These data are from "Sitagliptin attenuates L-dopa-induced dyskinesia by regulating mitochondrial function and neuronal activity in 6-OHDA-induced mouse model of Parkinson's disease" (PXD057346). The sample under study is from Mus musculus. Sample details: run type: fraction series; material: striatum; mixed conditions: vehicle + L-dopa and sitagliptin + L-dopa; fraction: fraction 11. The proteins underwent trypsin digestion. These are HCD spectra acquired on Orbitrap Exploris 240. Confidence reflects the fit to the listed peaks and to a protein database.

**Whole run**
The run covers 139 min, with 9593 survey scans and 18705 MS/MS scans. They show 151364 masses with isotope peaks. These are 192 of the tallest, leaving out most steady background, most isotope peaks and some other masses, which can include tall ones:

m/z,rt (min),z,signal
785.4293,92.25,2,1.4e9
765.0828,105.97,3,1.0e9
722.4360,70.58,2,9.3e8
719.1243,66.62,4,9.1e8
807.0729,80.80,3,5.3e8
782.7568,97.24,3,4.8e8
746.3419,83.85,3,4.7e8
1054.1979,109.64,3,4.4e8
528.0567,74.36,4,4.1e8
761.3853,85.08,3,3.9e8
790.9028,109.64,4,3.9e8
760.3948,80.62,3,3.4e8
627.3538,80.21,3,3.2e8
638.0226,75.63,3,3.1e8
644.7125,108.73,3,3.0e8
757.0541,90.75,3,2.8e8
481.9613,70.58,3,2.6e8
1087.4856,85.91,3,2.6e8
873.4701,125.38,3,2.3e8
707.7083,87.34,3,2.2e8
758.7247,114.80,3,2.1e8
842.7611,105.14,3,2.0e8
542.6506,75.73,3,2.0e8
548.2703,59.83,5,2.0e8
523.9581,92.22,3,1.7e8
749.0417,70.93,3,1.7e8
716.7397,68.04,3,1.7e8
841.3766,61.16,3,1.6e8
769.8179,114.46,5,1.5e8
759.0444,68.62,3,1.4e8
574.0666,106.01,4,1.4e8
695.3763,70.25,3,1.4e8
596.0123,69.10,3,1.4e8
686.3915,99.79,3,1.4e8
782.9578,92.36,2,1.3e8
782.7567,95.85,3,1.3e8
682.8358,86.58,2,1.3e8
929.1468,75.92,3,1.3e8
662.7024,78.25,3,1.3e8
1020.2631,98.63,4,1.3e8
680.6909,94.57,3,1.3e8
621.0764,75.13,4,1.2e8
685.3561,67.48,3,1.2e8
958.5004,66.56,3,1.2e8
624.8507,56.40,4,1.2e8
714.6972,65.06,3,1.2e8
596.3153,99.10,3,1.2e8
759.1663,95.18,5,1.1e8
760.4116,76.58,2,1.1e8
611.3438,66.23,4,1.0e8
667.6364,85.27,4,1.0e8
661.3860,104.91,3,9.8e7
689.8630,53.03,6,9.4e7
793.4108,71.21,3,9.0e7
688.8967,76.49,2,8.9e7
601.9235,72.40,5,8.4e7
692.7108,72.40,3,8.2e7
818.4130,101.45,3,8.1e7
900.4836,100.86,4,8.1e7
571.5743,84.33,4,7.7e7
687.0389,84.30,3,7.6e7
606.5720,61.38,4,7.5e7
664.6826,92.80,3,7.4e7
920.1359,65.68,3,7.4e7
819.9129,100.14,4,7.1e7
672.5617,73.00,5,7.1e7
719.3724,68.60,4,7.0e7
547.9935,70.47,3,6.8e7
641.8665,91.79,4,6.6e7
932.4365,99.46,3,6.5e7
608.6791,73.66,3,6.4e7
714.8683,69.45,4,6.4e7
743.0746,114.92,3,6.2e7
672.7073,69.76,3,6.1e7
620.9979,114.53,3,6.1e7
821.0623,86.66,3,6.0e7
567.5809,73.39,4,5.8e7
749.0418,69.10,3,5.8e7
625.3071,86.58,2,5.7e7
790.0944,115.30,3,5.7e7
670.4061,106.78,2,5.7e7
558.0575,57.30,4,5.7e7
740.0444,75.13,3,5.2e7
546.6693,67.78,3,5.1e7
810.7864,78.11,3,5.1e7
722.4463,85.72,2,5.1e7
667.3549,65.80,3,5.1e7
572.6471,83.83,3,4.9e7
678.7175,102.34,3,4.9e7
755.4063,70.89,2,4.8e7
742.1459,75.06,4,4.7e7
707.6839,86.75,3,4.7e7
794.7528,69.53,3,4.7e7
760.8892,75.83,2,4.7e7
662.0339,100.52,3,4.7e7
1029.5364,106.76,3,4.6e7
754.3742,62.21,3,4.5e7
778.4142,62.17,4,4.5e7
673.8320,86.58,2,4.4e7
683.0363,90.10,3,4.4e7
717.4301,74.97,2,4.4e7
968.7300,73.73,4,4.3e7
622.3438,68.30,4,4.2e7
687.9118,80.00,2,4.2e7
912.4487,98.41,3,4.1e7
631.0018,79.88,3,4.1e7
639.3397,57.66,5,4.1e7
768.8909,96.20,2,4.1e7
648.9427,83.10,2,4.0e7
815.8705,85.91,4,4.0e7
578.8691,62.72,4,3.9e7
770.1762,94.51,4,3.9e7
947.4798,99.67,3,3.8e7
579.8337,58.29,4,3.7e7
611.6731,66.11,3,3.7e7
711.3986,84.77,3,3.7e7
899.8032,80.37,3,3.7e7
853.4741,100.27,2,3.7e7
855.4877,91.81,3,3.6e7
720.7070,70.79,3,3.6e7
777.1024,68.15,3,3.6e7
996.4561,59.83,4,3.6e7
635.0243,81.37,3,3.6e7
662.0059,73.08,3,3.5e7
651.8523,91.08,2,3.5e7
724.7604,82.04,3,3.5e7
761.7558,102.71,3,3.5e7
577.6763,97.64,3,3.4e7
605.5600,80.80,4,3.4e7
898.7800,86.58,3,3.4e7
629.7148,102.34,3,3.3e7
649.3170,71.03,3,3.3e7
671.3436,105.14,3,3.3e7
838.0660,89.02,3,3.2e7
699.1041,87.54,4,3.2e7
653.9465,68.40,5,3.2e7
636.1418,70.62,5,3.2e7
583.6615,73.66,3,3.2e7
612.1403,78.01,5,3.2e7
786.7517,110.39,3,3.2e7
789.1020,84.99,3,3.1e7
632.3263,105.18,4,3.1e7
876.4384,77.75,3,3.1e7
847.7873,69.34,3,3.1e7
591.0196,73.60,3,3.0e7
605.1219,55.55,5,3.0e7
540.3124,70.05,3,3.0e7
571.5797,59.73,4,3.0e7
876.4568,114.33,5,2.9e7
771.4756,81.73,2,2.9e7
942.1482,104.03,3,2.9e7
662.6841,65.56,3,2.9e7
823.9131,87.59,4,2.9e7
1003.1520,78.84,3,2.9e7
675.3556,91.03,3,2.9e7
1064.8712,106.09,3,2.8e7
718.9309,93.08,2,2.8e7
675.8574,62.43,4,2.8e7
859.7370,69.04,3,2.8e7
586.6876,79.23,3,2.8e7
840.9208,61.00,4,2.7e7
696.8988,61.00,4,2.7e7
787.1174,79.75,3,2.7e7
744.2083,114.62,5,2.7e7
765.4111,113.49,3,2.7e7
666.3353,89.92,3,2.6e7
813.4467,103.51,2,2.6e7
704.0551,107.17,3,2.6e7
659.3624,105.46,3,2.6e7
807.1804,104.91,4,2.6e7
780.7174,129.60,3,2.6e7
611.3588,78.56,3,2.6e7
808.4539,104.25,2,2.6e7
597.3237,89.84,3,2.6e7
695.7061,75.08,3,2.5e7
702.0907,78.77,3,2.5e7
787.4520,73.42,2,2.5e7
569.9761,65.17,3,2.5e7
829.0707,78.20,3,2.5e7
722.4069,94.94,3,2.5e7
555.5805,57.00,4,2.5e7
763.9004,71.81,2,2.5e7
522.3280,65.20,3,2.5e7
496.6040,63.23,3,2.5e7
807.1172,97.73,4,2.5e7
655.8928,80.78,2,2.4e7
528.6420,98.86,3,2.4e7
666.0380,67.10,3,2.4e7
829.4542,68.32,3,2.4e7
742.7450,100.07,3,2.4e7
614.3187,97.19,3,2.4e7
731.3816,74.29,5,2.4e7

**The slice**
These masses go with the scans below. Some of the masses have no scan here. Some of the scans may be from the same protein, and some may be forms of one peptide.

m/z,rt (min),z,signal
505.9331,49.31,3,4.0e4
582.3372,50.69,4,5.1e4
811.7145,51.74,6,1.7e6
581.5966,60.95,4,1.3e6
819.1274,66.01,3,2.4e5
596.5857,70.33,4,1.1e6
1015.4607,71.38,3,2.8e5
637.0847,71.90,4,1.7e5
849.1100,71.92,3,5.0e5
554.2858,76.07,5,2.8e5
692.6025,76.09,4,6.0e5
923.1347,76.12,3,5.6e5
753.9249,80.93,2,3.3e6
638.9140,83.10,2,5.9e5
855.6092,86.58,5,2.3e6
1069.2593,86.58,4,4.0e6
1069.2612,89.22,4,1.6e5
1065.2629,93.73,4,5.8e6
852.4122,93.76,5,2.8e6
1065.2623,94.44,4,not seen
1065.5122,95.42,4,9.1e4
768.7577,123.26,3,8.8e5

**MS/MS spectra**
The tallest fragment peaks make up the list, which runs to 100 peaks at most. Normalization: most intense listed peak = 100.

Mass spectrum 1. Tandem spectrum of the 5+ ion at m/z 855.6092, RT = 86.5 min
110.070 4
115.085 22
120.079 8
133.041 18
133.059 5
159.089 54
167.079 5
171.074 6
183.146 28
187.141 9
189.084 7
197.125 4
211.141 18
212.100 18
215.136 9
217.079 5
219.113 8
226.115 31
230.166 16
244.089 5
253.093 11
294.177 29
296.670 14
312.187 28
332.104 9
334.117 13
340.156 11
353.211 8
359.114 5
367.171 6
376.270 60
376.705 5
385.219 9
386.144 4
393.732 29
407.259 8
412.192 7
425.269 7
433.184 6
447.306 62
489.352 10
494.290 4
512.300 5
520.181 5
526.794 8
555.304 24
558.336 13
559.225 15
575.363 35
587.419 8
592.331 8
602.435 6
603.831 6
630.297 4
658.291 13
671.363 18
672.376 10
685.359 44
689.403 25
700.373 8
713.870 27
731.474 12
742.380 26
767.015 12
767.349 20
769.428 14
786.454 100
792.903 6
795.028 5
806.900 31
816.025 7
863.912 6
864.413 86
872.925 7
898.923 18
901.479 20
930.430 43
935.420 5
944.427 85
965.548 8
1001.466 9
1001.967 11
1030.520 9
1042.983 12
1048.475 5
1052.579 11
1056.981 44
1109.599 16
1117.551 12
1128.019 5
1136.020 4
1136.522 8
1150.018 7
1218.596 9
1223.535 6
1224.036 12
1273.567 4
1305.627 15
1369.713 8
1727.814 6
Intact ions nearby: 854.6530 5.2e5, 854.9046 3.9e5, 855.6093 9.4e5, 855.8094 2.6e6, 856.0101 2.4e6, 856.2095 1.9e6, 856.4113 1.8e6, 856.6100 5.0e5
Interpretation: (+229.16)-K(+229.16)FC(+57.02)ASGPYGGEDC(+57.02)PQWM(+15.99)VPITISTSEDPNQAK(+229.16) - 0.99
Source protein: Puromycin-sensitive aminopeptidase (Npepps, Q11011)
Assigned peaks: y1 = 376.270, y2 = 447.306, y3 = 575.363, y4 = 689.403, y5 = 786.454, y5^2 = 393.732, y6 = 901.479, y7 = 1030.520, y8 = 1117.551, y9 = 1218.596, y10 = 1305.627, b1 = 587.419, b4 = 965.548, b5 = 1052.579, b5^2 = 526.794, b6 = 1109.599, b6^2 = 555.304, b7^2 = 603.831, b8 = 1369.713, b8^2 = 685.359, b9^2 = 713.870, b10^2 = 742.380, b11^2 = 806.900, b12 = 1727.814, b12^2 = 864.413, b13^2 = 944.427, b15^2 = 1056.981, b16^2 = 1150.018, b17^2 = 1223.535, y3-17 = 558.336, y4-17 = 672.376, y5-17 = 769.428, y5-17^2 = 385.219, b13-18^2 = 935.420, b15-17^2 = 1048.475, int. ST-18 = 171.074, int. PI-28 = 183.146, int. IT-28 = 187.141, int. ST = 189.084, int. VP = 197.125, int. PI = 211.141, int. PN = 212.100, int. IT = 215.136, int. SE = 217.079, int. PQ = 226.115, int. GGE = 244.089, int. PIT-18 = 294.177, int. PIT = 312.187, int. SED = 332.104, int. WM(+15.99) = 334.117, int. PNQ = 340.156, int. GGED = 359.114, int. C(+57.02)PQ = 386.144, int. PQW = 412.192, int. PITI = 425.269, int. WM(+15.99)V = 433.184, int. PITIS = 512.300, int. PQWM(+15.99) = 559.225, int. PQWM(+15.99)V = 658.291, immonium F = 120.079, immonium C(cam) = 133.041, immonium W = 159.089, whole tag = 230.166, b17^2 M+1 = 1224.036

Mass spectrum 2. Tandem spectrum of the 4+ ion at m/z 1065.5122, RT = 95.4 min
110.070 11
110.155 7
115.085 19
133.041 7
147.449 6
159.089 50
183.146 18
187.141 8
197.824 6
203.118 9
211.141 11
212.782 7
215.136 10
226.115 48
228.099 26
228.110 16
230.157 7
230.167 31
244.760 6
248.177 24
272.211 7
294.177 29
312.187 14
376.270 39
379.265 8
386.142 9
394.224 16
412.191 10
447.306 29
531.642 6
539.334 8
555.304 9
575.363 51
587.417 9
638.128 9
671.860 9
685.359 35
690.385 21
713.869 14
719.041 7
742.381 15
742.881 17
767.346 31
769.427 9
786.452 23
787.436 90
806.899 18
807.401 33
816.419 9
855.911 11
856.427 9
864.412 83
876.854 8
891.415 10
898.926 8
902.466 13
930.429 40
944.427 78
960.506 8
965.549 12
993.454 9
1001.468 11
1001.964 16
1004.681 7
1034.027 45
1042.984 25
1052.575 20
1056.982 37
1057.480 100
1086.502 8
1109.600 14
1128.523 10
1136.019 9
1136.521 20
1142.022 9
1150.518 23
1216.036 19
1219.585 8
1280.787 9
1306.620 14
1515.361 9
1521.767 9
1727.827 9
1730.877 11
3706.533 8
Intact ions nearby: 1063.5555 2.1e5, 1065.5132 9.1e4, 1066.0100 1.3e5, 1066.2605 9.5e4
Compared with scan 1, the neutral mass is about 14.99 Da lighter. The peaks in common include scan 1's b11^2, b12, b12^2, b13^2, b15^2, y1, y2 and y3.
Interpretation: (+229.16)-K(+229.16)FC(+57.02)ASGPYGGEDC(+57.02)PQWMVPITISTSEDPN(+0.98)QAK(+229.16) - 0.99
Source protein: Puromycin-sensitive aminopeptidase (Npepps, Q11011)
Assigned peaks: y1 = 376.270, y2 = 447.306, y3 = 575.363, y4 = 690.385, y5 = 787.436, y5^2 = 394.224, y6 = 902.466, y9 = 1219.585, y10 = 1306.620, y14 = 1730.877, b1 = 587.417, b4 = 965.549, b5 = 1052.575, b6 = 1109.600, b6^2 = 555.304, b8^2 = 685.359, b9^2 = 713.869, b10^2 = 742.381, b11^2 = 806.899, b12 = 1727.827, b12^2 = 864.412, b13^2 = 944.427, b15^2 = 1056.982, int. PI-28 = 183.146, int. IT-28 = 187.141, int. PI = 211.141, int. IT = 215.136, int. PQ = 226.115, int. PIT-18 = 294.177, int. PIT = 312.187, int. C(+57.02)PQ = 386.142, int. PQW = 412.191, immonium C(cam) = 133.041, immonium W = 159.089, whole tag = 230.167, b10^2 M+1 = 742.881, b11^2 M+1 = 807.401

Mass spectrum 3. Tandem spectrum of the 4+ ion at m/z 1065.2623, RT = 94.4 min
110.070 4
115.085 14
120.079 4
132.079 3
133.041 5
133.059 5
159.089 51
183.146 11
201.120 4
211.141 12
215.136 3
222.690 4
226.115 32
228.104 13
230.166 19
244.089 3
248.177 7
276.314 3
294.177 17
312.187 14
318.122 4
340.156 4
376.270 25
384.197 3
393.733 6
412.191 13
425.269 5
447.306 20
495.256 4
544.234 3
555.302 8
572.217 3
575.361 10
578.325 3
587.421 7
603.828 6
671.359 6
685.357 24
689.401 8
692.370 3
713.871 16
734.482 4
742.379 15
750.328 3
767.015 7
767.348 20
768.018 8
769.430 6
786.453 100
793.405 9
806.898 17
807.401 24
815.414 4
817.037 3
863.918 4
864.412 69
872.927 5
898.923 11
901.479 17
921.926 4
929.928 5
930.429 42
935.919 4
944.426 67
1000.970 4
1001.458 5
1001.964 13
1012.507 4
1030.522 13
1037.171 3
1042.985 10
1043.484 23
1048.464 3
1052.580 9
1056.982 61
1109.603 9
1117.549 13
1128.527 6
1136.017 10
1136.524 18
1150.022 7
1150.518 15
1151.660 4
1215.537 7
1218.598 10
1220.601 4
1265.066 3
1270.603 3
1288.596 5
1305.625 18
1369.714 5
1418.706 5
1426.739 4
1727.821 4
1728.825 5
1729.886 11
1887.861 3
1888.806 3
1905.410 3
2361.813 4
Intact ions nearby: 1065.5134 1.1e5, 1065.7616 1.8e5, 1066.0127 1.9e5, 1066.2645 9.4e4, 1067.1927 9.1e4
Relative to scan 2, this peptide measures about 1.00 Da lighter. Recurring here: scan 2's b11^2, b12, b12^2, b13^2, b15^2, y1, y2 and y3. Moved by the same mass, divided by the ion's charge: that scan's y4 to 689.401, y5 to 786.453, y5^2 to 393.733, y6 to 901.479, y9 to 1218.598.
Interpretation: (+229.16)-K(+229.16)FC(+57.02)ASGPYGGEDC(+57.02)PQWMVPITISTSEDPNQAK(+229.16) - 0.99
Source protein: Puromycin-sensitive aminopeptidase (Npepps, Q11011)
Assigned peaks: y1 = 376.270, y2 = 447.306, y3 = 575.361, y4 = 689.401, y5 = 786.453, y5^2 = 393.733, y6 = 901.479, y7 = 1030.522, y8 = 1117.549, y9 = 1218.598, y10 = 1305.625, y11 = 1418.706, y14 = 1729.886, b1 = 587.421, b2 = 734.482, b5 = 1052.580, b6 = 1109.603, b6^2 = 555.302, b7^2 = 603.828, b8 = 1369.714, b8^2 = 685.357, b9 = 1426.739, b9^2 = 713.871, b10^2 = 742.379, b11^2 = 806.898, b12 = 1727.821, b12^2 = 864.412, b13 = 1887.861, b13^2 = 944.426, b15^2 = 1056.982, b16^2 = 1150.022, b17^2 = 1215.537, b18^2 = 1265.066, y5-17 = 769.430, y7-18 = 1012.507, y10-17 = 1288.596, b13-17^2 = 935.919, b15-17^2 = 1048.464, int. PI-28 = 183.146, int. IS = 201.120, int. PI = 211.141, int. IT = 215.136, int. PQ = 226.115, int. GGE = 244.089, int. PIT-18 = 294.177, int. PIT = 312.187, int. WM = 318.122, int. PNQ = 340.156, int. PQW = 412.191, int. PITI = 425.269, int. C(+57.02)PQW = 572.217, immonium F = 120.079, immonium C(cam) = 133.041, immonium W = 159.089, whole tag = 230.166, b11^2 M+1 = 807.401, b16^2 M+1 = 1150.518, b12 M+1 = 1728.825

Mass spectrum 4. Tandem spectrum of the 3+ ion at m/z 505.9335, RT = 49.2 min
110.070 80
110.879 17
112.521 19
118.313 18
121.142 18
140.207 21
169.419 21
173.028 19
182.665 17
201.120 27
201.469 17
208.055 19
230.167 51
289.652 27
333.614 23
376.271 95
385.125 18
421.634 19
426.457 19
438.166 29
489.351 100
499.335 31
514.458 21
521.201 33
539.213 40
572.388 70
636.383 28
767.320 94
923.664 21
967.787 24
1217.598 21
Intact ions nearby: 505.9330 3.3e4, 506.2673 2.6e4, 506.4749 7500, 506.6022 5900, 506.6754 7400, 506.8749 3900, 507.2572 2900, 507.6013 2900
Interpretation: HGDGATLDIM(+15.99)LK(+229.16) - 0.99
Source protein: Puromycin-sensitive aminopeptidase (Npepps, Q11011)
Assigned peaks: y1 = 376.271, y2 = 489.351, y3 = 636.383, b5 = 438.166, b6 = 539.213, b8 = 767.320, y3-64 = 572.388, b6-18 = 521.201, immonium H = 110.070, whole tag = 230.167

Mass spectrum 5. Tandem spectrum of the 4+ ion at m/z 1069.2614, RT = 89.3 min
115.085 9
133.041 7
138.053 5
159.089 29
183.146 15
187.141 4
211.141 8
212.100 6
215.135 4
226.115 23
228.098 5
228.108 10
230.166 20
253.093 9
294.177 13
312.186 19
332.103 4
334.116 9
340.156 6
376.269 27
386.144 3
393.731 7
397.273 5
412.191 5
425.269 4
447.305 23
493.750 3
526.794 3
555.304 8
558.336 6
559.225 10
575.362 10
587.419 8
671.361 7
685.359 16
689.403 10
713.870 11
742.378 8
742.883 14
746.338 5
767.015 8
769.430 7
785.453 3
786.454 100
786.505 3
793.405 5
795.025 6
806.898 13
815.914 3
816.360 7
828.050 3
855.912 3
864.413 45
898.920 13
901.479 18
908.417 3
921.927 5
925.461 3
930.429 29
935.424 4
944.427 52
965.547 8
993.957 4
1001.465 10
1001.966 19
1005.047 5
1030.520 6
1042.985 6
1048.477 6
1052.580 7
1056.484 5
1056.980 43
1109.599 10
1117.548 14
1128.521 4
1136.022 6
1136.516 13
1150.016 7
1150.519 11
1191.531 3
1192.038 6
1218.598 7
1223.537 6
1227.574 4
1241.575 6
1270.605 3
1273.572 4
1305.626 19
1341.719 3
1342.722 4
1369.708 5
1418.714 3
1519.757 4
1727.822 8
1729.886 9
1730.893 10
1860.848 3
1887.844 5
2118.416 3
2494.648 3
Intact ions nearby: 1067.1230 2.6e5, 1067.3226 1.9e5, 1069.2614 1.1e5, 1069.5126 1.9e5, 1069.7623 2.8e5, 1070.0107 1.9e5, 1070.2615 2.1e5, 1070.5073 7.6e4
The same neutral mass as scan 1, at another charge, but 3 min later. Recurring here: scan 1's y4, y5, y5^2, y6, y7, y8, y9 and y10.
Interpretation: (+229.16)-K(+229.16)FC(+57.02)ASGPYGGEDC(+57.02)PQWM(+15.99)VPITISTSEDPNQAK(+229.16) - 0.99
Source protein: Puromycin-sensitive aminopeptidase (Npepps, Q11011)
Assigned peaks: y1 = 376.269, y2 = 447.305, y3 = 575.362, y4 = 689.403, y5 = 786.454, y5^2 = 393.731, y6 = 901.479, y7 = 1030.520, y8 = 1117.548, y9 = 1218.598, y10 = 1305.626, y11 = 1418.714, y12 = 1519.757, y14 = 1729.886, b1 = 587.419, b4 = 965.547, b5 = 1052.580, b5^2 = 526.794, b6 = 1109.599, b6^2 = 555.304, b8 = 1369.708, b8^2 = 685.359, b9^2 = 713.870, b10^2 = 742.378, b11^2 = 806.898, b12 = 1727.822, b12^2 = 864.413, b13 = 1887.844, b13^2 = 944.427, b15^2 = 1056.980, b16^2 = 1150.016, b17^2 = 1223.537, y3-17 = 558.336, y5-17 = 769.430, b13-18^2 = 935.424, b15-17^2 = 1048.477, a8 = 1341.719, int. PI-28 = 183.146, int. IT-28 = 187.141, int. PI = 211.141, int. PN = 212.100, int. IT = 215.135, int. PQ = 226.115, int. PIT-18 = 294.177, int. PIT = 312.186, int. SED = 332.103, int. WM(+15.99) = 334.116, int. PNQ = 340.156, int. C(+57.02)PQ = 386.144, int. PQW = 412.191, int. PITI = 425.269, int. PQWM(+15.99) = 559.225, immonium C(cam) = 133.041, immonium W = 159.089, whole tag = 230.166, b10^2 M+1 = 742.883, b16^2 M+1 = 1150.519, a8 M+1 = 1342.722, y14 M+1 = 1730.893

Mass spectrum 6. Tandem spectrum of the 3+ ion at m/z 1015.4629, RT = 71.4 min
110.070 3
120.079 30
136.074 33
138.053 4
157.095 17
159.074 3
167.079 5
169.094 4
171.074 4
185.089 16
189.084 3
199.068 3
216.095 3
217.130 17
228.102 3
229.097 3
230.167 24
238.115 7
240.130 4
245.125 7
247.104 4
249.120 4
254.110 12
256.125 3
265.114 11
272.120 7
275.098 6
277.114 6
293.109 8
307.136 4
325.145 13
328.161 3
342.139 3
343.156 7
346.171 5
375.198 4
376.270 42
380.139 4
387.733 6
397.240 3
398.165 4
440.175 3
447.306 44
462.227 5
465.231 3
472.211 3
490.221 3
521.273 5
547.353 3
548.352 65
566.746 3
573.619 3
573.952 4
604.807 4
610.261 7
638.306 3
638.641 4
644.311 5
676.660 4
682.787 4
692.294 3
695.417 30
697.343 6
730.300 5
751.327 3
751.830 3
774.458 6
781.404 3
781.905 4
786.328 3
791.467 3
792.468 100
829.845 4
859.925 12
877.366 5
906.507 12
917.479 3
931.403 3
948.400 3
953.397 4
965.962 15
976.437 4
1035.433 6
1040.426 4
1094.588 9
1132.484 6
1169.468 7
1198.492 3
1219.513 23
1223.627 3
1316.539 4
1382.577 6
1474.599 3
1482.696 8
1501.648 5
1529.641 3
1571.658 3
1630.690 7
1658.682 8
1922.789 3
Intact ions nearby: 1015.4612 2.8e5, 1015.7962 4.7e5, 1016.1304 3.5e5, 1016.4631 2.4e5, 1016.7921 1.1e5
Interpretation: SPSAFSENRQDYFEYESTNPFTAK(+229.16) - 0.99
Source protein: Rab11 family-interacting protein 2 (Rab11fip2, G3XA57)
Assigned peaks: y1 = 376.270, y2 = 447.306, y3 = 548.352, y4 = 695.417, y5 = 792.468, y6 = 906.507, y8 = 1094.588, y9 = 1223.627, b2 = 185.089, b3 = 272.120, b4 = 343.156, b5 = 490.221, b9 = 976.437, b11 = 1219.513, b11^2 = 610.261, b12 = 1382.577, b13 = 1529.641, b14 = 1658.682, b14^2 = 829.845, y5-18 = 774.458, y5-18^2 = 387.733, b2-18 = 167.079, b3-18 = 254.110, b4-18 = 325.145, b5-18 = 472.211, b12-18^2 = 682.787, a2 = 157.095, a5 = 462.227, a13 = 1501.648, a14 = 1630.690, int. SA = 159.074, int. ST-18 = 171.074, int. ST = 189.084, int. TN = 216.095, int. PF-28 = 217.130, int. PSA-18 = 238.115, int. PF = 245.125, int. FT = 249.120, int. PSA = 256.125, int. EY-28 = 265.114, int. EY-18 = 275.098, int. FE = 277.114, int. EY = 293.109, int. PFT-18 = 328.161, int. PFT = 346.171, int. YES = 380.139, int. YFE = 440.175, immonium F = 120.079, immonium Y = 136.074, whole tag = 230.167

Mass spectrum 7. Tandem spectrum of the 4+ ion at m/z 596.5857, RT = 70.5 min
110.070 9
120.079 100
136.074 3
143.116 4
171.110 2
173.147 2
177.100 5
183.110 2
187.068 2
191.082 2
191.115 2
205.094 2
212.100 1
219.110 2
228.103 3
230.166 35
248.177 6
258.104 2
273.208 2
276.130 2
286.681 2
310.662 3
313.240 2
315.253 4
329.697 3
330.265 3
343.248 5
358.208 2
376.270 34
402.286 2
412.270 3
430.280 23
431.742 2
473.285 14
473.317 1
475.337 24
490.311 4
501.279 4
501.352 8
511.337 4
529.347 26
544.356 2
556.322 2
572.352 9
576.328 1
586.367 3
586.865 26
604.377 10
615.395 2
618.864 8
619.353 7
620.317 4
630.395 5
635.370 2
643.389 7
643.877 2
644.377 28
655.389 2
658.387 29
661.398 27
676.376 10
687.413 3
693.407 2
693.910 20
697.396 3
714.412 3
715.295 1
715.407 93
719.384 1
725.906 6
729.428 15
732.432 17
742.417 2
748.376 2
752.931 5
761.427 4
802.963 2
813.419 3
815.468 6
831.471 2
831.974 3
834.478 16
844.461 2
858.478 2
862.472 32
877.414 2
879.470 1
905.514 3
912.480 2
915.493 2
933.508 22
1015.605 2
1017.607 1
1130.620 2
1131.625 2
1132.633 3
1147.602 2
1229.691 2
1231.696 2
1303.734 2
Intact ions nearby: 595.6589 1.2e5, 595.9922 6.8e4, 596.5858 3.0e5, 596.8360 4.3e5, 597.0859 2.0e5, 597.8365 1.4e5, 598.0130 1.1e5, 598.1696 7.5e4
Interpretation: (+229.16)-LSVEGFAVDK(+229.16)M(+15.99)AGEVK(+229.16) - 0.99
Source protein: Puromycin-sensitive aminopeptidase (Npepps, Q11011)
Assigned peaks: y1 = 376.270, y2 = 475.337, y3 = 604.377, y4 = 661.398, y5 = 732.432, y6 = 879.470, y7^2 = 618.864, y8^2 = 676.376, y9^2 = 725.906, y10^2 = 761.427, b1 = 343.248, b2 = 430.280, b3 = 529.347, b4 = 658.387, b5 = 715.407, b6 = 862.472, b7 = 933.508, b9 = 1147.602, b10^2 = 752.931, y3-18 = 586.367, y4-18 = 643.389, y4-17 = 644.377, y5-17^2 = 358.208, y6-64 = 815.468, y7-64^2 = 586.865, y9-64^2 = 693.910, y10-64^2 = 729.428, b2-18 = 412.270, b3-18 = 511.337, b5-18 = 697.396, b6-18 = 844.461, b7-18 = 915.493, a1 = 315.253, a2 = 402.286, a3 = 501.352, a4 = 630.395, a5 = 687.413, a6 = 834.478, a7 = 905.514, int. AV-28 = 143.116, int. AV = 171.110, int. GF-28 = 177.100, int. EG = 187.068, int. FA-28 = 191.115, int. GF = 205.094, int. FA = 219.110, int. AGE = 258.104, int. GFA = 276.130, int. DK(+229.16) = 473.285, int. VDK(+229.16) = 572.352, int. K(+229.16)M(+15.99)A = 576.328, int. DK(+229.16)M(+15.99) = 620.317, int. VDK(+229.16)M(+15.99) = 719.384, immonium F = 120.079, whole tag = 230.166

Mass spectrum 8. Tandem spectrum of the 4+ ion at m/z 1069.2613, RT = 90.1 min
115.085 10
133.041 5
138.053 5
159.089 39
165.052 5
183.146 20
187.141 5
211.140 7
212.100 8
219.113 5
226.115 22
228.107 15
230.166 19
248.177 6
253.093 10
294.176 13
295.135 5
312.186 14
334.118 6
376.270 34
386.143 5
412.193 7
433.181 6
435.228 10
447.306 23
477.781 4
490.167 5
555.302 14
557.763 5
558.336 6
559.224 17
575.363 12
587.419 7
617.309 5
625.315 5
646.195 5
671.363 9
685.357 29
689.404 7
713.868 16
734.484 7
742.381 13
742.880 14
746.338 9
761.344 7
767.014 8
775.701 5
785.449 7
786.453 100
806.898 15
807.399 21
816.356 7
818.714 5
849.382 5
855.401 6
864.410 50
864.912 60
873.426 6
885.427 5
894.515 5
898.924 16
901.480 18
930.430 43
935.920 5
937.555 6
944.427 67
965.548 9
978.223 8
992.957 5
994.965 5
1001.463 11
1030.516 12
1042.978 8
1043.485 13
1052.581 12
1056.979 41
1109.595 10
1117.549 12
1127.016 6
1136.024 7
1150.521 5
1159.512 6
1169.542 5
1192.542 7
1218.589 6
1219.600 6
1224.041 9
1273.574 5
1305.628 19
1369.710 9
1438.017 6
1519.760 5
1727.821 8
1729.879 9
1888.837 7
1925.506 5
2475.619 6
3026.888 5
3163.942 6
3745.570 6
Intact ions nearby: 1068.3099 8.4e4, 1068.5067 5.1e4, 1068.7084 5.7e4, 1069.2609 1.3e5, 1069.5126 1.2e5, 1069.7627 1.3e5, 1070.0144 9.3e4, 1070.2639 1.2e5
Same precursor as scan 5. Recurring here: scan 5's y5, y6, y7, y8, y9, y10, y12 and y14.
Interpretation: (+229.16)-K(+229.16)FC(+57.02)ASGPYGGEDC(+57.02)PQWM(+15.99)VPITISTSEDPNQAK(+229.16) - 0.99
Source protein: Puromycin-sensitive aminopeptidase (Npepps, Q11011)
Assigned peaks: y1 = 376.270, y2 = 447.306, y3 = 575.363, y4 = 689.404, y5 = 786.453, y6 = 901.480, y7 = 1030.516, y8 = 1117.549, y9 = 1218.589, y10 = 1305.628, y12 = 1519.760, y14 = 1729.879, b1 = 587.419, b2 = 734.484, b3 = 894.515, b4 = 965.548, b5 = 1052.581, b6 = 1109.595, b6^2 = 555.302, b8 = 1369.710, b8^2 = 685.357, b9^2 = 713.868, b10^2 = 742.381, b11^2 = 806.898, b12 = 1727.821, b12^2 = 864.410, b13^2 = 944.427, b14^2 = 992.957, b15^2 = 1056.979, y3-17 = 558.336, b12-18^2 = 855.401, b13-17^2 = 935.920, a4 = 937.555, int. PI-28 = 183.146, int. PI = 211.140, int. PN = 212.100, int. PQ = 226.115, int. PIT-18 = 294.176, int. PIT = 312.186, int. WM(+15.99) = 334.118, int. C(+57.02)PQ = 386.143, int. PQW = 412.193, int. WM(+15.99)V = 433.181, int. PQWM(+15.99) = 559.224, immonium C(cam) = 133.041, immonium W = 159.089, whole tag = 230.166, b10^2 M+1 = 742.880, b11^2 M+1 = 807.399, b12^2 M+1 = 864.912, y9 M+1 = 1219.600

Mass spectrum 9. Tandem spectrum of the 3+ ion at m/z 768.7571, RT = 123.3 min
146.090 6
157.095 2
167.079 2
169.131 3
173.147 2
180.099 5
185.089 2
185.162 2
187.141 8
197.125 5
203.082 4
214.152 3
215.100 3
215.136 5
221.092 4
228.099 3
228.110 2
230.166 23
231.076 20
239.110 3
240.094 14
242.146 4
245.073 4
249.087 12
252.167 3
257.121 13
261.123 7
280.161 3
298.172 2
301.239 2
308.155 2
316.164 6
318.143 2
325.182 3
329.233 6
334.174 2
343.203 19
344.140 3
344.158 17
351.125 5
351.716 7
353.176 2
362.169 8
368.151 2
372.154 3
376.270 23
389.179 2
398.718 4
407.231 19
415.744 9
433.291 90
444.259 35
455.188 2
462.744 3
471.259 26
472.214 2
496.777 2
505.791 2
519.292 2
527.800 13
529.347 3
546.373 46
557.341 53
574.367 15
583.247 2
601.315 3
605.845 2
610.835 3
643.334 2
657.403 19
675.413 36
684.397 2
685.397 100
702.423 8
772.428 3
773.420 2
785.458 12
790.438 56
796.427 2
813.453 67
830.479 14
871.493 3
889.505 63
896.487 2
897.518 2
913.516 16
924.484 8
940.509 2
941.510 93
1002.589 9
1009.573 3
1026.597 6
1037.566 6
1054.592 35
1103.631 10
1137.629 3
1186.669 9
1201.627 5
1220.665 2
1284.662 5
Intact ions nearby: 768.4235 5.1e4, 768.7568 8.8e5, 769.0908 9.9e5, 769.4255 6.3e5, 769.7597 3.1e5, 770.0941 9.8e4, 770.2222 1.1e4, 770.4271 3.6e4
Interpretation: (+229.16)-VDLQQQIM(+15.99)TIVDELGK(+229.16) - 0.99
Source protein: Alpha-tubulin N-acetyltransferase 1 (Atat1, Q8K341)
Assigned peaks: y1 = 376.270, y2 = 433.291, y3 = 546.373, y4 = 675.413, y5 = 790.438, y6 = 889.505, y7 = 1002.589, y8 = 1103.631, b1 = 329.233, b2 = 444.259, b3 = 557.341, b4 = 685.397, b5 = 813.453, b6 = 941.510, b7 = 1054.592, b8 = 1201.627, y4-18 = 657.403, y5-18 = 772.428, y6-18 = 871.493, y9-64 = 1186.669, b5-17 = 796.427, b6-17 = 924.484, b7-17 = 1037.566, b8-64 = 1137.629, b9-18 = 1284.662, a1 = 301.239, a3 = 529.347, a5 = 785.458, a6 = 913.516, a7 = 1026.597, int. TI-28 = 187.141, int. TI-18 = 197.125, int. LQ-28 = 214.152, int. VD = 215.100, int. TI = 215.136, int. M(+15.99)T-28 = 221.092, int. M(+15.99)T-18 = 231.076, int. LQ = 242.146, int. DE = 245.073, int. M(+15.99)T = 249.087, int. QQ = 257.121, int. IM(+15.99) = 261.123, int. VDE = 344.140, int. IM(+15.99)T-18 = 344.158, int. IM(+15.99)T = 362.169, int. QIM(+15.99) = 389.179, whole tag = 230.166

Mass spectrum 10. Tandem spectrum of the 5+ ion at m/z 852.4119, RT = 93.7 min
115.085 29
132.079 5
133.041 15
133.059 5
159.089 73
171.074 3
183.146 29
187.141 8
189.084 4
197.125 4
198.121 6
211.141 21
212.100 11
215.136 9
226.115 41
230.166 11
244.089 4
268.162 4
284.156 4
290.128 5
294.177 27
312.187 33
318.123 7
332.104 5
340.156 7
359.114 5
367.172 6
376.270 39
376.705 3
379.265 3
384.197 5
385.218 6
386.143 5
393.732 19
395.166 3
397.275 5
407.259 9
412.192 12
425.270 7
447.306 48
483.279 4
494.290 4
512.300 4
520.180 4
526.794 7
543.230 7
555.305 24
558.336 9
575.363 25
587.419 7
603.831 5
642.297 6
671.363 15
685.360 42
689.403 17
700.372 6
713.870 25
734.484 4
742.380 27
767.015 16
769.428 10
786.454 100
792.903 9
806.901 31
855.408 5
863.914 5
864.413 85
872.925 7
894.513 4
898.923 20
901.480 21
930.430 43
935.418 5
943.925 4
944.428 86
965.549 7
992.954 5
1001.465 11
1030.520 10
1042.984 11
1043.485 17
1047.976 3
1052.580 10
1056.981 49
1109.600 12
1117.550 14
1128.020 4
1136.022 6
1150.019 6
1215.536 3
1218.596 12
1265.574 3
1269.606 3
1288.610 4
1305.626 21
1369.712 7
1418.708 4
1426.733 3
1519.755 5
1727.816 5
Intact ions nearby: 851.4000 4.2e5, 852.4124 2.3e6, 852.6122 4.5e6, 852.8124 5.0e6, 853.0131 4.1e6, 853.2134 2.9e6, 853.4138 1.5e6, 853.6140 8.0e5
The same neutral mass as scan 3, in a different charge state. The peaks in common include that scan's y5, y5^2, y6, y7, y8, y9, y10 and y11.
Interpretation: (+229.16)-K(+229.16)FC(+57.02)ASGPYGGEDC(+57.02)PQWMVPITISTSEDPNQAK(+229.16) - 0.99
Source protein: Puromycin-sensitive aminopeptidase (Npepps, Q11011)
Assigned peaks: y1 = 376.270, y2 = 447.306, y3 = 575.363, y4 = 689.403, y5 = 786.454, y5^2 = 393.732, y6 = 901.480, y7 = 1030.520, y8 = 1117.550, y9 = 1218.596, y10 = 1305.626, y11 = 1418.708, y12 = 1519.755, b1 = 587.419, b2 = 734.484, b3 = 894.513, b4 = 965.549, b4^2 = 483.279, b5 = 1052.580, b5^2 = 526.794, b6 = 1109.600, b6^2 = 555.305, b7^2 = 603.831, b8 = 1369.712, b8^2 = 685.360, b9 = 1426.733, b9^2 = 713.870, b10^2 = 742.380, b11^2 = 806.901, b12 = 1727.816, b12^2 = 864.413, b13^2 = 944.428, b14^2 = 992.954, b15^2 = 1056.981, b16^2 = 1150.019, b17^2 = 1215.536, y3-17 = 558.336, y5-17 = 769.428, y5-17^2 = 385.218, y10-17 = 1288.610, b12-18^2 = 855.408, b13-18^2 = 935.418, b15-18^2 = 1047.976, int. ST-18 = 171.074, int. PI-28 = 183.146, int. IT-28 = 187.141, int. ST = 189.084, int. VP = 197.125, int. PQ-28 = 198.121, int. PI = 211.141, int. PN = 212.100, int. IT = 215.136, int. PQ = 226.115, int. GGE = 244.089, int. WM-28 = 290.128, int. PIT-18 = 294.177, int. PIT = 312.187, int. WM = 318.123, int. SED = 332.104, int. PNQ = 340.156, int. GGED = 359.114, int. C(+57.02)PQ = 386.143, int. PQW = 412.192, int. PITI = 425.270, int. PITIS = 512.300, int. PQWM = 543.230, int. PQWMV = 642.297, immonium C(cam) = 133.041, immonium W = 159.089, whole tag = 230.166

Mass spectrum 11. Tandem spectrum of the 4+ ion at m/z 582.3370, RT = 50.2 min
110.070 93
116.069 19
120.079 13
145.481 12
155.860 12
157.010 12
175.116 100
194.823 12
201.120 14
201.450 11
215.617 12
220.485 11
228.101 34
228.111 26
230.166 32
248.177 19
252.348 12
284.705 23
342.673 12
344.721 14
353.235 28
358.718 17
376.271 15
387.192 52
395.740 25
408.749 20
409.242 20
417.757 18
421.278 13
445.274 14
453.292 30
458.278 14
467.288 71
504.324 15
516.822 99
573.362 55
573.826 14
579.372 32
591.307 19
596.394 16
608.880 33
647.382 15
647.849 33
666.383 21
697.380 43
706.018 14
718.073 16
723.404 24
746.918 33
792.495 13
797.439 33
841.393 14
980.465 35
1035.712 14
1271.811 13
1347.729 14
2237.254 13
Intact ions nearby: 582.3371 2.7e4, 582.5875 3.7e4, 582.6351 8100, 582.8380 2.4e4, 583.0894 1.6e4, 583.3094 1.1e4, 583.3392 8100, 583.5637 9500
Interpretation: (+229.16)-RPLHTVVLALPERVEPDR - 0.90
Source protein: Cerebral cavernous malformations protein 2 homolog (Ccm2, Q8K2Y9)
Assigned peaks: y1 = 175.116, y3 = 387.192, y10^2 = 591.307, y11^2 = 647.849, y12^2 = 697.380, y13^2 = 746.918, y14^2 = 797.439, b3 = 596.394, b5^2 = 417.757, b6^2 = 467.288, b7^2 = 516.822, b8^2 = 573.362, b9^2 = 608.880, b15^3 = 647.382, b17^3 = 718.073, y8-17 = 980.465, b3-17 = 579.372, b4-17^2 = 358.718, b5-18^2 = 408.749, b5-17^2 = 409.242, b6-18^2 = 458.278, int. TV = 201.120, immonium H = 110.070, whole tag = 230.166

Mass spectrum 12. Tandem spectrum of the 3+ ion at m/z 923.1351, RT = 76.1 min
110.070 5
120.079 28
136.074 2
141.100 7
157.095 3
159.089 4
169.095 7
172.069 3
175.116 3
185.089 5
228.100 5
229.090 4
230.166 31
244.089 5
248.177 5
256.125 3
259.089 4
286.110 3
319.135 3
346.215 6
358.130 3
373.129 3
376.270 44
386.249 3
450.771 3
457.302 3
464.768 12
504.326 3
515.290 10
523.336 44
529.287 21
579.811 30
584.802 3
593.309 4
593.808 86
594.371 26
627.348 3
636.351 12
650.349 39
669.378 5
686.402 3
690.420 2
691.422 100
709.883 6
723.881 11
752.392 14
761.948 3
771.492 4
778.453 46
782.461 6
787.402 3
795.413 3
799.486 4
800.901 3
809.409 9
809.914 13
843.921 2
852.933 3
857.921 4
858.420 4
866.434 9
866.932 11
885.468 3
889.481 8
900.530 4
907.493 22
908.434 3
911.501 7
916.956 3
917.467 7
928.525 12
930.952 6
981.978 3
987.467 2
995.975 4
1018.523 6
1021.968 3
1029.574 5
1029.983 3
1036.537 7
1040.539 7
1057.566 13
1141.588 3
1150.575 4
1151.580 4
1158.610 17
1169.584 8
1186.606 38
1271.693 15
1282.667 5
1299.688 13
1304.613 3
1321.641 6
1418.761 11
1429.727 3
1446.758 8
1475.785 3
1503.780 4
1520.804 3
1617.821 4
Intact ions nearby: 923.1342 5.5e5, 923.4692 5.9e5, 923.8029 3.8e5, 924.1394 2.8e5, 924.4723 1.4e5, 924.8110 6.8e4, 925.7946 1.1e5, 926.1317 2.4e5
Interpretation: (+229.16)-ARQTLEEELFGNNEESPAFK(+229.16) - 0.99
Source protein: Rap1 GTPase-activating protein 2 (Rap1gap2, Q5SVL6)
Assigned peaks: y1 = 376.270, y2 = 523.336, y3 = 594.371, y4 = 691.422, y4^2 = 346.215, y5 = 778.453, y6 = 907.493, y7 = 1036.537, y8 = 1150.575, y10 = 1321.641, b2 = 457.302, b4 = 686.402, b5 = 799.486, b6 = 928.525, b6^2 = 464.768, b7 = 1057.566, b7^2 = 529.287, b8 = 1186.606, b8^2 = 593.808, b9 = 1299.688, b9^2 = 650.349, b10 = 1446.758, b10^2 = 723.881, b11 = 1503.780, b11^2 = 752.392, b12 = 1617.821, b12^2 = 809.409, b13^2 = 866.434, b14^2 = 930.952, y6-18 = 889.481, y7-18 = 1018.523, y10-17 = 1304.613, b4-17 = 669.378, b5-17 = 782.461, b6-17 = 911.501, b7-17 = 1040.539, b8-17 = 1169.584, b8-18^2 = 584.802, b9-17 = 1282.667, b10-17 = 1429.727, b12-17^2 = 800.901, b13-17^2 = 857.921, b16-18^2 = 1029.983, a5 = 771.492, a6 = 900.530, a7 = 1029.574, a8 = 1158.610, a9 = 1271.693, a10 = 1418.761, a11 = 1475.785, int. PA-28 = 141.100, int. SP-28 = 157.095, int. PA = 169.095, int. GN = 172.069, int. SP = 185.089, int. NN = 229.090, int. NE = 244.089, int. SPA = 256.125, int. EE = 259.089, int. GNN = 286.110, int. FGN = 319.135, int. NNE = 358.130, int. NEE = 373.129, immonium F = 120.079, whole tag = 230.166, b12^2 M+1 = 809.914, b13-17^2 M+1 = 858.420, b13^2 M+1 = 866.932, y8 M+1 = 1151.580

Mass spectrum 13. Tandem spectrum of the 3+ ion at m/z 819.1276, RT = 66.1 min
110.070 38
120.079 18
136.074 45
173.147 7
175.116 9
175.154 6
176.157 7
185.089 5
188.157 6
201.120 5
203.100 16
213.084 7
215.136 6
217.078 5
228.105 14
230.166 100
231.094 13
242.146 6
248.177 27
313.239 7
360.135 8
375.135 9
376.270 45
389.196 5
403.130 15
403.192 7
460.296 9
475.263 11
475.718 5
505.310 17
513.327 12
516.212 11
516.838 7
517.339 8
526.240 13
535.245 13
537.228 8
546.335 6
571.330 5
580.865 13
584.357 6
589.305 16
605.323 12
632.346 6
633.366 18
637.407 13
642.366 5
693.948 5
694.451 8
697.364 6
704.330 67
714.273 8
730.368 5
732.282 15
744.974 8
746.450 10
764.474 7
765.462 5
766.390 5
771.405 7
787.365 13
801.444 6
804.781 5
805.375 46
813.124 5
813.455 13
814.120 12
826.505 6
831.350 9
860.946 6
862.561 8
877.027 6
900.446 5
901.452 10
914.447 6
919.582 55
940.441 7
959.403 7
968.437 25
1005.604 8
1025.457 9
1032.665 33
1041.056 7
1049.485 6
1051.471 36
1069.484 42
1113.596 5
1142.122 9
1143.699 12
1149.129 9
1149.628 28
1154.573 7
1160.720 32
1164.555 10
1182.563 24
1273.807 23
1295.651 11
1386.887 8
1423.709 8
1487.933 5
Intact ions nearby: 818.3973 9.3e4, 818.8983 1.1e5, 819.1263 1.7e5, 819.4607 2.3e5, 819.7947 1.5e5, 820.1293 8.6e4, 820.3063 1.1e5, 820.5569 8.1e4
Interpretation: (+229.16)-SGTNDTYTIIQLGK(+229.16)EK(+229.16) - 0.99
Source protein: Rab11 family-interacting protein 2 (Rab11fip2, G3XA57)
Assigned peaks: y1 = 376.270, y2 = 505.310, y3 = 862.561, y4 = 919.582, y4^2 = 460.296, y5 = 1032.665, y5^2 = 516.838, y6 = 1160.720, y6^2 = 580.865, y7 = 1273.807, y7^2 = 637.407, y8 = 1386.887, y8^2 = 693.948, y9 = 1487.933, b3 = 475.263, b4 = 589.305, b5 = 704.330, b6 = 805.375, b7 = 968.437, b8 = 1069.484, b9 = 1182.563, b10 = 1295.651, b11 = 1423.709, y6-17 = 1143.699, b6-18 = 787.365, b8-18 = 1051.471, b9-18 = 1164.555, a7 = 940.441, a9 = 1154.573, parent-18^3 = 813.124, parent-17^3 = 813.455, int. TI = 215.136, int. DT = 217.078, int. IQ = 242.146, immonium Y = 136.074, whole tag = 230.166, y5^2 M+1 = 517.339, y8^2 M+1 = 694.451

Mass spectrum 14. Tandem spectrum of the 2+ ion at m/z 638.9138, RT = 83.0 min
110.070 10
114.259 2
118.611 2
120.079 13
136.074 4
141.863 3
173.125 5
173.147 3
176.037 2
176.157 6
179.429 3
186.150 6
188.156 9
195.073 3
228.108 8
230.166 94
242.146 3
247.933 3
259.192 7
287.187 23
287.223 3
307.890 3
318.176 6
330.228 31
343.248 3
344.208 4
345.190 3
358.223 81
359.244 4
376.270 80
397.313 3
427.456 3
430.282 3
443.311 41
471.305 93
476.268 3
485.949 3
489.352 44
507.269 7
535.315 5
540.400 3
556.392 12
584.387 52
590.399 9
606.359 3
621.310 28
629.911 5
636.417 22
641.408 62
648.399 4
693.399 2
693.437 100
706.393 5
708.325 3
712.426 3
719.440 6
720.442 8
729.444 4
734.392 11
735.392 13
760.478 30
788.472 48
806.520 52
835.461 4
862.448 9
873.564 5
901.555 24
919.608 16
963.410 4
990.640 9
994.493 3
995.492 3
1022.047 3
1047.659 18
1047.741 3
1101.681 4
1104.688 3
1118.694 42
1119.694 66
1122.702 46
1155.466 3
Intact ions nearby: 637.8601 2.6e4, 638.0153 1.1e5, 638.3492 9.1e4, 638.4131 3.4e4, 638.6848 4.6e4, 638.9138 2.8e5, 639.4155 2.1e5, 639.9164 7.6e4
Interpretation: (+229.16)-GAIIGFLK(+229.16) - 0.99
Source protein: Alpha-tubulin N-acetyltransferase 1 (Atat1, Q8K341)
Assigned peaks: y1 = 376.270, y2 = 489.352, y3 = 636.417, y4 = 693.437, y5 = 806.520, y6 = 919.608, y7 = 990.640, b1 = 287.187, b2 = 358.223, b3 = 471.305, b4 = 584.387, b5 = 641.408, b6 = 788.472, b7 = 901.555, y1-17 = 359.244, a1 = 259.192, a2 = 330.228, a3 = 443.311, a4 = 556.392, a6 = 760.478, a7 = 873.564, parent-18^2 = 629.911, int. IGF = 318.176, immonium F = 120.079, whole tag = 230.166

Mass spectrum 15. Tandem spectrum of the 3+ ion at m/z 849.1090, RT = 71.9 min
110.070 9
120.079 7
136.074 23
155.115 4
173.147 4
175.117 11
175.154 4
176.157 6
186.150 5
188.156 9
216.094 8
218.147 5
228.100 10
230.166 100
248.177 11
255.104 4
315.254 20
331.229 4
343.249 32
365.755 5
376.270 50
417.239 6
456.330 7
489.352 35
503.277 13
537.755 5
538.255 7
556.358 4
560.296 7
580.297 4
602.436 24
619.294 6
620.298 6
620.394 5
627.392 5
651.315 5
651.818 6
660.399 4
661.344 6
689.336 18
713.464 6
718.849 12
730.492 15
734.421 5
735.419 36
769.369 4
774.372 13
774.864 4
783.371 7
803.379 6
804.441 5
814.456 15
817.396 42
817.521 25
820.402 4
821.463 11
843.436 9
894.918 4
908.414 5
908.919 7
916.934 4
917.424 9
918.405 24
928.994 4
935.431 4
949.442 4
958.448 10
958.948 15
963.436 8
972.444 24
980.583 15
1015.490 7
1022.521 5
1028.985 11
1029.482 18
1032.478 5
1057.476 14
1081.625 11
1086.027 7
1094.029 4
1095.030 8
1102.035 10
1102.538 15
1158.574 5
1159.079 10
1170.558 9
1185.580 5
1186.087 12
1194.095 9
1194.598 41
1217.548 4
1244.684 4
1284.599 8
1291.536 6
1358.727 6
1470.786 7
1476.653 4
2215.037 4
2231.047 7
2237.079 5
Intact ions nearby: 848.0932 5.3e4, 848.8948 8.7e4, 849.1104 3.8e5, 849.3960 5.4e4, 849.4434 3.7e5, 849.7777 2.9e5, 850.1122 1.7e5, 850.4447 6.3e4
Interpretation: (+229.16)-LC(+57.02)GENDRLNYTYSQLLK(+229.16) - 0.99
Source protein: Girdin (Ccdc88a, Q5SNZ0)
Assigned peaks: y1 = 376.270, y2 = 489.352, y3 = 602.436, y4 = 730.492, y5 = 817.521, y6 = 980.583, y7 = 1081.625, y8 = 1244.684, y9 = 1358.727, y11^2 = 814.456, y13^2 = 928.994, y16^2 = 1102.035, b1 = 343.249, b2 = 503.277, b3 = 560.296, b4 = 689.336, b5 = 803.379, b6 = 918.405, b7^2 = 537.755, b9^2 = 651.315, b11^2 = 783.371, b13^2 = 908.414, b14^2 = 972.444, b15^2 = 1028.985, y4-17 = 713.464, b7-17 = 1057.476, b8-17 = 1170.558, b9-17 = 1284.599, b11-18^2 = 774.372, b11-17^2 = 774.864, b14-18^2 = 963.436, a1 = 315.254, a4 = 661.344, parent-17^3 = 843.436, int. SQ = 216.094, immonium Y = 136.074, whole tag = 230.166, b9^2 M+1 = 651.818, b13^2 M+1 = 908.919, b15^2 M+1 = 1029.482, y16^2 M+1 = 1102.538

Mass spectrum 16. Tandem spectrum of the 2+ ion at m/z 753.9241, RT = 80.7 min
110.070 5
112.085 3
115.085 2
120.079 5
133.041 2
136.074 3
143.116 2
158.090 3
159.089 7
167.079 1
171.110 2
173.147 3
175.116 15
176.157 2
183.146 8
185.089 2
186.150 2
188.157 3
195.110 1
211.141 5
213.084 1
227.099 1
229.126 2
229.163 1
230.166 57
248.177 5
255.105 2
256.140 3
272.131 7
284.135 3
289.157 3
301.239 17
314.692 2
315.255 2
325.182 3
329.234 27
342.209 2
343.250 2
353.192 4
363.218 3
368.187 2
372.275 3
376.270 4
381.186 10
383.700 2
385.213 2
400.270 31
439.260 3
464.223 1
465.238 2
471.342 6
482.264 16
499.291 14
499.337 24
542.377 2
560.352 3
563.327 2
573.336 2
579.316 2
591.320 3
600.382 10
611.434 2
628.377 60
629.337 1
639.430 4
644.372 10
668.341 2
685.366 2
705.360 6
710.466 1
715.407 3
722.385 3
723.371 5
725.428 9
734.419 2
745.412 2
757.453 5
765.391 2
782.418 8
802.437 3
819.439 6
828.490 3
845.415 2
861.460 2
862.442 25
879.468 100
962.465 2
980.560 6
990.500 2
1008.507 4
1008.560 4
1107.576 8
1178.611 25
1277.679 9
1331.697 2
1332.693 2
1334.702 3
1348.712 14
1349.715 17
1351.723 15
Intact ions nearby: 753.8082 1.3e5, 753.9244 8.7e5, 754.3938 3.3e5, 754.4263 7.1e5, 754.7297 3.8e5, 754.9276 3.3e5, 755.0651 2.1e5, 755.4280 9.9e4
Interpretation: (+229.16)-VAVEPPWPLNR - 0.99
Source protein: Alpha-tubulin N-acetyltransferase 1 (Atat1, Q8K341)
Assigned peaks: y1 = 175.116, y2 = 289.157, y4 = 499.291, y5 = 685.366, y6 = 782.418, y7 = 879.468, y8 = 1008.507, y9 = 1107.576, y10 = 1178.611, b1 = 329.234, b2 = 400.270, b3 = 499.337, b4 = 628.377, b5 = 725.428, b7 = 1008.560, y1-17 = 158.090, y2-17 = 272.131, y3-17 = 385.213, y4-17 = 482.264, y5-17 = 668.341, y6-17 = 765.391, y7-17 = 862.442, y8-18 = 990.500, a1 = 301.239, a2 = 372.275, a3 = 471.342, a4 = 600.382, a7 = 980.560, parent-17^2 = 745.412, int. AV-28 = 143.116, int. AV = 171.110, int. PL-28 = 183.146, int. PP = 195.110, int. PL = 211.141, int. EP = 227.099, int. PW-28 = 256.140, int. PW = 284.135, int. PLN = 325.182, int. PPW = 381.186, int. PPWPL = 591.320, int. PPWPLN = 705.360, immonium R-17 = 112.085, immonium W = 159.089, whole tag = 230.166

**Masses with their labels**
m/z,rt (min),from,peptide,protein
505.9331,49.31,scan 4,HGDGATLDIM(+15.99)LK(+229.16),Npepps
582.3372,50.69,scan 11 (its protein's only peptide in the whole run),(+229.16)-RPLHTVVLALPERVEPDR,Ccm2 (rests on one peptide)
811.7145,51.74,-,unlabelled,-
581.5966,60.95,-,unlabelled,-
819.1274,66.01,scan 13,(+229.16)-SGTNDTYTIIQLGK(+229.16)EK(+229.16),Rab11fip2
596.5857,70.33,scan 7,(+229.16)-LSVEGFAVDK(+229.16)M(+15.99)AGEVK(+229.16),Npepps
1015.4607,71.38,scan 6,SPSAFSENRQDYFEYESTNPFTAK(+229.16),Rab11fip2
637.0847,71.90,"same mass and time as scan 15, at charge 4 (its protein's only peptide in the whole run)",(+229.16)-LC(+57.02)GENDRLNYTYSQLLK(+229.16),Ccdc88a (rests on one peptide)
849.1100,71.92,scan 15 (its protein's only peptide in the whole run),(+229.16)-LC(+57.02)GENDRLNYTYSQLLK(+229.16),Ccdc88a (rests on one peptide)
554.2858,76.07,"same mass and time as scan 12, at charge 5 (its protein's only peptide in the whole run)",(+229.16)-ARQTLEEELFGNNEESPAFK(+229.16),Rap1gap2 (rests on one peptide)
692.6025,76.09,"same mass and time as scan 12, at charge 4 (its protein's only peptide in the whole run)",(+229.16)-ARQTLEEELFGNNEESPAFK(+229.16),Rap1gap2 (rests on one peptide)
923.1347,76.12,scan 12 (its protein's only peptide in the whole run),(+229.16)-ARQTLEEELFGNNEESPAFK(+229.16),Rap1gap2 (rests on one peptide)
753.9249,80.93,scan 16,(+229.16)-VAVEPPWPLNR,Atat1
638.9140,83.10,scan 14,(+229.16)-GAIIGFLK(+229.16),Atat1
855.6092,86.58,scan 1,(+229.16)-K(+229.16)FC(+57.02)ASGPYGGEDC(+57.02)PQWM(+15.99)VPITISTSEDPNQAK(+229.16),Npepps
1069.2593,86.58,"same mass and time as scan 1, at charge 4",(+229.16)-K(+229.16)FC(+57.02)ASGPYGGEDC(+57.02)PQWM(+15.99)VPITISTSEDPNQAK(+229.16),Npepps
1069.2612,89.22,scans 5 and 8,(+229.16)-K(+229.16)FC(+57.02)ASGPYGGEDC(+57.02)PQWM(+15.99)VPITISTSEDPNQAK(+229.16),Npepps
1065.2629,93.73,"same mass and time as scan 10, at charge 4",(+229.16)-K(+229.16)FC(+57.02)ASGPYGGEDC(+57.02)PQWMVPITISTSEDPNQAK(+229.16),Npepps
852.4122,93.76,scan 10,(+229.16)-K(+229.16)FC(+57.02)ASGPYGGEDC(+57.02)PQWMVPITISTSEDPNQAK(+229.16),Npepps
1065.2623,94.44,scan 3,(+229.16)-K(+229.16)FC(+57.02)ASGPYGGEDC(+57.02)PQWMVPITISTSEDPNQAK(+229.16),Npepps
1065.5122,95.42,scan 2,(+229.16)-K(+229.16)FC(+57.02)ASGPYGGEDC(+57.02)PQWMVPITISTSEDPN(+0.98)QAK(+229.16),Npepps
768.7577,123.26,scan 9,(+229.16)-VDLQQQIM(+15.99)TIVDELGK(+229.16),Atat1

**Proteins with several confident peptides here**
- Scans 1, 2, 3, 4, 5, 7, 8 and 10: 3 peptides of Puromycin-sensitive aminopeptidase (Npepps, Q11011). These scans cover residues 526-557, 755-766 and 855-870 of its 920 residues.
- Scans 6 and 13: 2 peptides of Rab11 family-interacting protein 2 (Rab11fip2, G3XA57). These scans cover residues 31-46 and 388-411 of its 512 residues.
- Scans 9, 14 and 16: 3 peptides of Alpha-tubulin N-acetyltransferase 1 (Atat1, Q8K341). These scans cover residues 37-52, 91-98 and 245-255 of its 421 residues.